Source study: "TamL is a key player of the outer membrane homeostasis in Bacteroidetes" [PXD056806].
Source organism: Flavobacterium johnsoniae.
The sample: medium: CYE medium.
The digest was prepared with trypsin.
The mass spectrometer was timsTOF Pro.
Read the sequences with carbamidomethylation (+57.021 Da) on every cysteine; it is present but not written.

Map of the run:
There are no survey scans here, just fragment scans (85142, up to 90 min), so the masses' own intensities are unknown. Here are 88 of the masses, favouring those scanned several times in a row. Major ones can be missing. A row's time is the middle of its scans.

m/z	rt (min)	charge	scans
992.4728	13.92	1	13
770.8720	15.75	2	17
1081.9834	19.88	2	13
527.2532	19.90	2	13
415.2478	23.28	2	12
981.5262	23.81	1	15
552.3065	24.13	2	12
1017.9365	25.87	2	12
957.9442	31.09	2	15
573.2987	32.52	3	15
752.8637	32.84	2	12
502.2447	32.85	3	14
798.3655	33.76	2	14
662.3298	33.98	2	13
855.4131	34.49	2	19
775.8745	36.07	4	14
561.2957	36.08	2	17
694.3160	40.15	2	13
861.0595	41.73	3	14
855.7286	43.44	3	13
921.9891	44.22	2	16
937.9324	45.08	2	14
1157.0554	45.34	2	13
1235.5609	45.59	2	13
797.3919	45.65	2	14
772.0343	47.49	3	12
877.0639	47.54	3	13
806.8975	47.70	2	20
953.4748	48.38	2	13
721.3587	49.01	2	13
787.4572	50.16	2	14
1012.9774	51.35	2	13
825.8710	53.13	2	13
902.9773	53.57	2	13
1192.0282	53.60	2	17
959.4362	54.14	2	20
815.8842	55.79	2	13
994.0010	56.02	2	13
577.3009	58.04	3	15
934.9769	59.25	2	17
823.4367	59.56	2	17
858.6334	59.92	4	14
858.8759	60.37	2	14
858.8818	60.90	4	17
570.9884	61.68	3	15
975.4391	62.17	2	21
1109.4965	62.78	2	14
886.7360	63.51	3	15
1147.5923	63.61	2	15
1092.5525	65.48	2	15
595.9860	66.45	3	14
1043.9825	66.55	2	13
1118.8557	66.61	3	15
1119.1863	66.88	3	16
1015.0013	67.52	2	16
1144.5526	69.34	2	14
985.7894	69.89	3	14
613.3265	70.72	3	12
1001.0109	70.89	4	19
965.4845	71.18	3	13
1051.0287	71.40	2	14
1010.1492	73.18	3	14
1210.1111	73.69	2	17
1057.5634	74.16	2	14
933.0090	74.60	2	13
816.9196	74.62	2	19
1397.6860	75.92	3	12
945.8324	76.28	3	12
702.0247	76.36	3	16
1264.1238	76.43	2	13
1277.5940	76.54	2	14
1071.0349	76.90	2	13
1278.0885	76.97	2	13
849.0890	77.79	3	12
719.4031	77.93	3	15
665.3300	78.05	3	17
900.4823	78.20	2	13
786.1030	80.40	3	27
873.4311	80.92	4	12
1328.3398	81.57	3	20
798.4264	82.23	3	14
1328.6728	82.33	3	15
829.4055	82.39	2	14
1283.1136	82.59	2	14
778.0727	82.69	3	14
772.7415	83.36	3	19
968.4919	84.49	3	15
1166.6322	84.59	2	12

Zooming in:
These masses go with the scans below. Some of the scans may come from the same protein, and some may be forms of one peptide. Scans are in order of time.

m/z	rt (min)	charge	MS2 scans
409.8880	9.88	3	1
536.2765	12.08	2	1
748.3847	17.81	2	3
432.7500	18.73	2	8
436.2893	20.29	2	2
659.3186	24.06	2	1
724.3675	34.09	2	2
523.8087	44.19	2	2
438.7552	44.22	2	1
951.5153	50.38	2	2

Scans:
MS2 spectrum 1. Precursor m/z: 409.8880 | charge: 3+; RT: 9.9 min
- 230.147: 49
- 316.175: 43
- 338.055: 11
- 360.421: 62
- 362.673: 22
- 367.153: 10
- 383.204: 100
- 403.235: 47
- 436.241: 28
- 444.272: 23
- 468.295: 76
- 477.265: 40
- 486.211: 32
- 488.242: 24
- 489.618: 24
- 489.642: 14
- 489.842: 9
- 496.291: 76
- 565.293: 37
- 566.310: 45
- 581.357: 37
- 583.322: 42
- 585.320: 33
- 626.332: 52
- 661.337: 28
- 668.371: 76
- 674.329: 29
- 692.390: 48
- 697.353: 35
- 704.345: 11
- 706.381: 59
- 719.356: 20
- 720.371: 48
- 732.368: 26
Fragment ions:
- 732.368: y6
- 383.204: b3 +REP
- 496.291: b4 +I
- 583.322: b5 +S
- 720.371: b6 +H
- 230.147: y2-H2O
- 668.371: y6-CH4SO
- 468.295: a4
Best candidate: REPISHIM[+15.9949]TK (90%)

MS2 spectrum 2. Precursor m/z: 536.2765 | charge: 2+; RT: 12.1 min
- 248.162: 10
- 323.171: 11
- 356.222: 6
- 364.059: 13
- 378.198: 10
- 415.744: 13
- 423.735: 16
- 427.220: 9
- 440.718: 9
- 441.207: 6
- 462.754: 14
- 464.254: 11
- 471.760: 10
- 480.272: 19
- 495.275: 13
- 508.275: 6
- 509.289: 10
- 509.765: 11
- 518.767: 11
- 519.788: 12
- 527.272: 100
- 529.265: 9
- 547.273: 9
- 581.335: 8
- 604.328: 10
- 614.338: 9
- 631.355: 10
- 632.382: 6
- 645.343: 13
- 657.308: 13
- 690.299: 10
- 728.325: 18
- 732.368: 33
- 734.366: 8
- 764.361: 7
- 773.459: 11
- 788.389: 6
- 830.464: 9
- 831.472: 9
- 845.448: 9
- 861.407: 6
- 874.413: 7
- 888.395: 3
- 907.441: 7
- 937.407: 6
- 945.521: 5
Fragment ions:
- 248.162: y2 +TK
- 508.275: y4 +IM[+15.9949]
- 645.343: y5 +H
- 323.171: y5++
- 732.368: y6 +S
- 845.448: y7 +I
- 471.760: y8++ +P
- 427.220: b4
- 462.754: y8-H2O++
- 907.441: b8-H2O
- 527.272: precursor-H2O++
Best candidate: EPISHIM[+15.9949]TK (99%)

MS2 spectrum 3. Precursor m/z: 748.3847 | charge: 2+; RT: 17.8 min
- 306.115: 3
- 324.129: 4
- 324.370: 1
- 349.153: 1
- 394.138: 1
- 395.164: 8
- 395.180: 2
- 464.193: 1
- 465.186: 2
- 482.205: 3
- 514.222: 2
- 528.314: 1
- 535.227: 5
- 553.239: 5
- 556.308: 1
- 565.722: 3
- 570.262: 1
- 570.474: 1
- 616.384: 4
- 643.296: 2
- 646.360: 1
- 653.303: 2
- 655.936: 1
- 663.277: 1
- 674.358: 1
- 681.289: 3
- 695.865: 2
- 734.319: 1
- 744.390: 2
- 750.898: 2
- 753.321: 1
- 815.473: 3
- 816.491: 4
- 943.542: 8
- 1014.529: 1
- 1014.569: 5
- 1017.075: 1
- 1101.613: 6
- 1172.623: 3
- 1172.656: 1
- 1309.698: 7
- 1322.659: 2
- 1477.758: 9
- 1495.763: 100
Fragment ions:
- 616.384: y5
- 815.473: y7 +AQ
- 943.542: y8 +Q
- 1014.569: y9 +A
- 1101.613: y10 +S
- 1172.623: y11 +A
- 1309.698: y12 +H
- 324.129: b3 +ADH
- 395.164: b4 +A
- 482.205: b5 +S
- 553.239: b6 +A
- 681.289: b7 +Q
- 646.360: y12-H2O++
- 306.115: b3-H2O
- 464.193: b5-H2O
- 535.227: b6-H2O
- 663.277: b7-H2O
- 734.319: b8-H2O
- 653.303: a7
- 1495.763: precursor
Best candidate: ADHASAQAQSQLIR (99%)

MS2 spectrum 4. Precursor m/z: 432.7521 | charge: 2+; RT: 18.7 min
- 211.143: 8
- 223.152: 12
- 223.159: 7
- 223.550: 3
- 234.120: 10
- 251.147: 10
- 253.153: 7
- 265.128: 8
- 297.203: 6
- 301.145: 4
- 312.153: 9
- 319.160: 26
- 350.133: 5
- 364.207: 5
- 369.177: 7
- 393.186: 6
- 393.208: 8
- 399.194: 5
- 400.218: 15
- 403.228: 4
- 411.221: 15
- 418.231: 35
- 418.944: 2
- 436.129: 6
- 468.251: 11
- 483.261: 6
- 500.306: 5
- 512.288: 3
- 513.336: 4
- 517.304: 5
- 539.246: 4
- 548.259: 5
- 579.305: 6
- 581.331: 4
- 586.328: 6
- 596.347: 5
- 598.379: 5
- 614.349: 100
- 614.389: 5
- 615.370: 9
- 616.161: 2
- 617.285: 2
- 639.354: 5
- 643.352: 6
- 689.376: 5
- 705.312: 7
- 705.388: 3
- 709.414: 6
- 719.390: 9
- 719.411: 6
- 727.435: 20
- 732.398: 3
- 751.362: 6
Fragment ions:
- 319.160: y3 +N[+0.9840]GK
- 418.231: y4 +V
- 517.304: y5 +V
- 614.349: y6 +P
- 727.435: y7 +L
- 251.147: b2 +HL
- 400.218: y4-H2O
- 643.352: b6-H2O
- 223.152: a2
- 211.143: LP internal
- 411.221: PVVN[+0.9840] internal
Best candidate: HLPVVN[+0.9840]GK (80%)

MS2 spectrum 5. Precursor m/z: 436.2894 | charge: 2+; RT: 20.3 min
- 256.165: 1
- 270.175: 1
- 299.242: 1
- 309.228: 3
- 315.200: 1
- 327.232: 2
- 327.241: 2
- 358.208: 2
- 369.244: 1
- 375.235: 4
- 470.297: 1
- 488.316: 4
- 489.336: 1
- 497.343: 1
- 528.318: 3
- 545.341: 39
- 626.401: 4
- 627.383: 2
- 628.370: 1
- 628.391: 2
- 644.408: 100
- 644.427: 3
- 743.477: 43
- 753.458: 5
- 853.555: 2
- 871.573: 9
Fragment ions:
- 375.235: y3 +ISR
- 488.316: y4 +I
- 545.341: y5 +G
- 644.408: y6 +V
- 743.477: y7 +V
- 327.241: b3 +KVV
- 497.343: b5 +GI
- 358.208: y3-NH3
- 528.318: y5-NH3
- 626.401: y6-H2O
- 627.383: y6-NH3
- 309.228: b3-H2O
- 299.242: a3
- 871.573: precursor
- 256.165: VVG internal
Best candidate: KVVGIISR (99%)

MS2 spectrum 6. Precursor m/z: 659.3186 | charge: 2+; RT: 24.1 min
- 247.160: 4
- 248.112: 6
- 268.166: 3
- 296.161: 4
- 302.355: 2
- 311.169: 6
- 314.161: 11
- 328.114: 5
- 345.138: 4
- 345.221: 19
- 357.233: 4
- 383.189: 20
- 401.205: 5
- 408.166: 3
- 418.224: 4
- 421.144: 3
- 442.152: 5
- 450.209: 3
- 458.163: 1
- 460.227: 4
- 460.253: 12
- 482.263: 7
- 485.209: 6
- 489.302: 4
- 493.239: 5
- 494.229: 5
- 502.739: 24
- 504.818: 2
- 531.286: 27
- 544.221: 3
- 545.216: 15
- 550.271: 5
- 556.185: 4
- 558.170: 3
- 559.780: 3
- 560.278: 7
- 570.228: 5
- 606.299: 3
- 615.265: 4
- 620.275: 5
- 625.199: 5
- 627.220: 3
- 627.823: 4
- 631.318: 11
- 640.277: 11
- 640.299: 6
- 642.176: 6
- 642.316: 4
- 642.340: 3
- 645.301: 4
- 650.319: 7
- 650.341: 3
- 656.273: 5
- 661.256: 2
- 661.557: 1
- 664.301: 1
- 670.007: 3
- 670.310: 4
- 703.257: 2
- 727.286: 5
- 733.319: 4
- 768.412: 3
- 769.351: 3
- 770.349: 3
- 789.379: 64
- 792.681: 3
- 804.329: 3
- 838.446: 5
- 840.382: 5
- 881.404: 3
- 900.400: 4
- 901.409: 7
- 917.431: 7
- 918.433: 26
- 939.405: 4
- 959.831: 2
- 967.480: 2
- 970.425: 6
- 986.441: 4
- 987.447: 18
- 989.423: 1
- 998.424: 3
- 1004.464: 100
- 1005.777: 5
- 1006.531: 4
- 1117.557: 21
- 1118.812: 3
Fragment ions:
- 345.221: y3 +VAR
- 460.253: y4 +D
- 531.286: y5 +A
- 789.379: y7 +EE
- 917.431: y8 +Q
- 1004.464: y9 +S
- 502.739: y9++
- 1117.557: y10 +I
- 401.205: b4
- 642.316: y6-H2O
- 900.400: y8-NH3
- 450.209: y8-H2O++
- 986.441: y9-H2O
- 987.447: y9-NH3
- 494.229: y9-NH3++
- 550.271: y10-H2O++
- 296.161: b3-H2O
- 383.189: b4-H2O
- 640.299: b6-H2O
- 769.351: b7-H2O
- 840.382: b8-H2O
- 650.319: precursor-H2O++
Best candidate: EAISQEEADVAR (99%)

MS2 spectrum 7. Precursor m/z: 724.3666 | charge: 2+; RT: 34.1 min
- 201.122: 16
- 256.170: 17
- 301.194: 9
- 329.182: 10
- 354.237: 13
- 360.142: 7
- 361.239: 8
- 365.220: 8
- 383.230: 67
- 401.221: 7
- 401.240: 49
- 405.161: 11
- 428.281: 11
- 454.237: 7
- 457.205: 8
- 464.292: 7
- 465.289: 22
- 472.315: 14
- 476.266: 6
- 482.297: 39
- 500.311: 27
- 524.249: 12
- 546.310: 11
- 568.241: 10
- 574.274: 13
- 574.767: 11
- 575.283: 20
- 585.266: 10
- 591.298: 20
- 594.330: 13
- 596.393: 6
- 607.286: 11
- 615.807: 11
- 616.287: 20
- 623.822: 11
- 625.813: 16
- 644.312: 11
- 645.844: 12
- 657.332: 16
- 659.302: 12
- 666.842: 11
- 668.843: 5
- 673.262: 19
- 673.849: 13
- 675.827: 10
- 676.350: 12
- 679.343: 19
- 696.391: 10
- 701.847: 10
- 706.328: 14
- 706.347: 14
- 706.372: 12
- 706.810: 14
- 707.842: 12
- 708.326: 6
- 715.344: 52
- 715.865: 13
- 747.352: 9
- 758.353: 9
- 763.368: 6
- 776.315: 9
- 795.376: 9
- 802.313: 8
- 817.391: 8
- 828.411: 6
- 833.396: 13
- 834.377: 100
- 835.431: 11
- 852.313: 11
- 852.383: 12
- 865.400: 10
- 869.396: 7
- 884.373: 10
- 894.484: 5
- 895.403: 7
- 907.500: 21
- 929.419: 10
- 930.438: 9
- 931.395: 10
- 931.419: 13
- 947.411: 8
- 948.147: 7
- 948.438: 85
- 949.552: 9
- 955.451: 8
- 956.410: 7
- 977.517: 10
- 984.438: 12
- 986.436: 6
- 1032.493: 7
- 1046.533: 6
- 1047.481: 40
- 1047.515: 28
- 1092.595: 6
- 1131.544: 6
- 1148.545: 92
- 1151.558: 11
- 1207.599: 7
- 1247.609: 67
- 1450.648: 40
Fragment ions:
- 361.239: y3 +LTK
- 476.266: y4 +D
- 591.298: y5 +D
- 706.328: y6 +N[+0.9840]
- 834.377: y7 +Q
- 948.438: y8 +N
- 1047.481: y9 +V
- 524.249: y9++
- 1148.545: y10 +T
- 574.767: y10++
- 1247.609: y11 +V
- 673.849: y12++ +V
- 201.122: b2 +TV
- 401.240: b4 +VT
- 500.311: b5 +V
- 574.274: y5-NH3
- 931.395: y8-NH3
- 615.807: y11-NH3++
- 383.230: b4-H2O
- 482.297: b5-H2O
- 955.451: b9-NH3
- 472.315: a5
- 715.865: precursor-NH3++
- 457.205: VNQN[+0.9840] internal
Best candidate: TVVTVNQN[+0.9840]DDLTK (95%)

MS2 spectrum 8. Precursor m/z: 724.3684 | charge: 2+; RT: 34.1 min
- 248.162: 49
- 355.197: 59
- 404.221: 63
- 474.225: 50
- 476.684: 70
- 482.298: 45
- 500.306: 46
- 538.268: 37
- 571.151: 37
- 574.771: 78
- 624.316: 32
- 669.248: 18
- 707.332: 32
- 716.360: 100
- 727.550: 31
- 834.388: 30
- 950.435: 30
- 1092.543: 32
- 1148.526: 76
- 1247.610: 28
Fragment ions:
- 248.162: y2 +TK
- 834.388: y7
- 1148.526: y10 +TVN
- 574.771: y10++
- 1247.610: y11 +V
- 624.316: y11++
- 500.306: b5
- 482.298: b5-H2O
Best candidate: TVVTVNQN[+0.9840]DDLTK (45%) or TVVTVNQ[+0.9840]NDDLTK (25%)
Same sequence; the site is what is uncertain.

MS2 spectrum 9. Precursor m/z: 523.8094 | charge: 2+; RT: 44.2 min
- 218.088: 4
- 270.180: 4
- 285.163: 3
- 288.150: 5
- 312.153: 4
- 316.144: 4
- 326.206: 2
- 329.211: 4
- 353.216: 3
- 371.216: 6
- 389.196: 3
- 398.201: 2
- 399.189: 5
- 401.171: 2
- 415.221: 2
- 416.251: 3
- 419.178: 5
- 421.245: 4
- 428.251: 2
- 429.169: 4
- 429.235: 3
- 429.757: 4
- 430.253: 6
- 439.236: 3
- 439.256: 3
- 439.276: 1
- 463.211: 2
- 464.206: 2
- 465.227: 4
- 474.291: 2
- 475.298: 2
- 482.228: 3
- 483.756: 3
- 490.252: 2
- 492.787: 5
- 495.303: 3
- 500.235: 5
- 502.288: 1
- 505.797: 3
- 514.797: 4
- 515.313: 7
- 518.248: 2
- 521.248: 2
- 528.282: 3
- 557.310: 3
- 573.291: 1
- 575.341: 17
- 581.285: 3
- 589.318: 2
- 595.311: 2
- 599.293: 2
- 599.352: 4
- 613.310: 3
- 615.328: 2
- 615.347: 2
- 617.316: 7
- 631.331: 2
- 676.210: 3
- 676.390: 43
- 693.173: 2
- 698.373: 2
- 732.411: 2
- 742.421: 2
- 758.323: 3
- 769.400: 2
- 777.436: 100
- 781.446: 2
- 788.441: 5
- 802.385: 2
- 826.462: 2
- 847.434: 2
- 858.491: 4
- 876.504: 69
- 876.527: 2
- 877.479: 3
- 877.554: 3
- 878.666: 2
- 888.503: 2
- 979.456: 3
Fragment ions:
- 474.291: y4
- 575.341: y5 +T
- 676.390: y6 +T
- 777.436: y7 +T
- 876.504: y8 +V
- 495.303: y9++ +I
- 270.180: b3 +GIV
- 858.491: y8-H2O
- 353.216: b4-H2O
- 419.178: TTTD internal
- 429.235: TDVI internal
Best candidate: GIVTTTDVIK (99%)

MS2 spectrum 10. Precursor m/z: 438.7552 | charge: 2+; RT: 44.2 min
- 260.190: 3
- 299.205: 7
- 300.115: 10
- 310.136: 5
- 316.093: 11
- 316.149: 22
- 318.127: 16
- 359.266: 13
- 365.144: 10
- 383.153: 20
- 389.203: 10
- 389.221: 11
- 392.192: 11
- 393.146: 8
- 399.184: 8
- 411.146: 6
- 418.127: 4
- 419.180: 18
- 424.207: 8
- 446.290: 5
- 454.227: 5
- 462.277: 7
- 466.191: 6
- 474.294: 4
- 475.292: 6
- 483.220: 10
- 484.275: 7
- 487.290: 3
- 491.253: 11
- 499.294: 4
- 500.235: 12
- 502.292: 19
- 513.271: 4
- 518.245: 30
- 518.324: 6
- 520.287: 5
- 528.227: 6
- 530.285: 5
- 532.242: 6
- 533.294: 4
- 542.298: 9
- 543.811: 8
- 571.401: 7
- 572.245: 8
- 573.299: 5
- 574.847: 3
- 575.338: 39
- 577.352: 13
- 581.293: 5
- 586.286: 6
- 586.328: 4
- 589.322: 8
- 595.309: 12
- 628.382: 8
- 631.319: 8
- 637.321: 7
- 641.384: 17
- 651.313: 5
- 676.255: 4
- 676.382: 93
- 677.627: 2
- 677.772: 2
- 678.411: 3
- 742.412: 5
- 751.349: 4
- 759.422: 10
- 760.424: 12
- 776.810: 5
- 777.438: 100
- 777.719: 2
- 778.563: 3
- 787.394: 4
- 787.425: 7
Relative to scan 9, the neutral mass is about 170.11 Da lighter. Shared peaks include scan 9's y4, y5, y6 and y7.
Fragment ions:
- 359.266: y3 +VIK
- 474.294: y4 +D
- 575.338: y5 +T
- 676.382: y6 +T
- 777.438: y7 +T
- 389.221: y7++
- 518.245: b5
- 759.422: y7-H2O
- 500.235: b5-H2O
- 316.149: TDV internal
- 318.127: TTD internal
- 419.180: TTTD internal
Best candidate: VTTTDVIK (98%)

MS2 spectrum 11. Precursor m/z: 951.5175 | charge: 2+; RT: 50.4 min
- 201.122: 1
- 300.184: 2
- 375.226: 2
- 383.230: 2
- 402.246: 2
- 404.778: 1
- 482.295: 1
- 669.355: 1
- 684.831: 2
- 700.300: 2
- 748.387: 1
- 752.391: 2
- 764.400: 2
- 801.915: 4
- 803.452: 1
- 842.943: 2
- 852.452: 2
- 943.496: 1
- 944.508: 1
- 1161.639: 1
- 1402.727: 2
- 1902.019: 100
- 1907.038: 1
Relative to scan 7, the neutral mass is about 454.30 Da heavier. Shared peaks include that scan's b2. Moved by the same mass, divided by the ion's charge: that scan's y8 to 1402.727 (y12 here), y10++ to 801.915 (y14++ here).
Fragment ions:
- 375.226: y3 +VEK
- 1402.727: y12
- 801.915: y14++ +TV
- 201.122: b2 +TV
- 764.400: b14++
- 842.943: y15-NH3++
- 383.230: b4-H2O
- 482.295: b5-H2O
- 1902.019: precursor
Best candidate: TVVTVNQNDDLTKVVEK (90%)

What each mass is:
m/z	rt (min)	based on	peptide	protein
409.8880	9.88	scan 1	REPISHIM[+15.9949]TK	CBS domain-containing protein (A0A1M5HIM7)
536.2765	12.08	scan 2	EPISHIM[+15.9949]TK	CBS domain-containing protein (A0A1M5HIM7)
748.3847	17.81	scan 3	ADHASAQAQSQLIR	Membrane fusion protein, multidrug efflux system (A0A1M6TX64)
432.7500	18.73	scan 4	HLPVVN[+0.9840]GK (uncertain)	CBS domain-containing protein (A0A1M5HIM7), if the peptide is right
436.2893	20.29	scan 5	KVVGIISR	CBS domain-containing protein (A0A1M5HIM7)
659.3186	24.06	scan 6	EAISQEEADVAR	Membrane fusion protein, multidrug efflux system (A0A1M6TX64)
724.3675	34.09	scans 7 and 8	TVVTVNQN[+0.9840]DDLTK	CBS domain-containing protein (A0A1M5HIM7)
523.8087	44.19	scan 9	GIVTTTDVIK	CBS domain-containing protein (A0A1M5HIM7)
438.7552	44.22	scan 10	VTTTDVIK	CBS domain-containing protein (A0A1M5HIM7)
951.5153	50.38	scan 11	TVVTVNQNDDLTKVVEK	CBS domain-containing protein (A0A1M5HIM7)

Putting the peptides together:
- Scans 1, 2, 5, 7, 9, 10 and 11: 7 peptides of CBS domain-containing protein (SAMN05444388_101878, A0A1M5HIM7). These scans cover residues 4-30, 46-53 and 123-132 of its 139 residues. Scans 4 and 8 may belong here too.
- Scans 3 and 6: 2 peptides of Membrane fusion protein, multidrug efflux system (SAMN05444388_11043, A0A1M6TX64). These scans cover residues 134-159 of its 352 residues.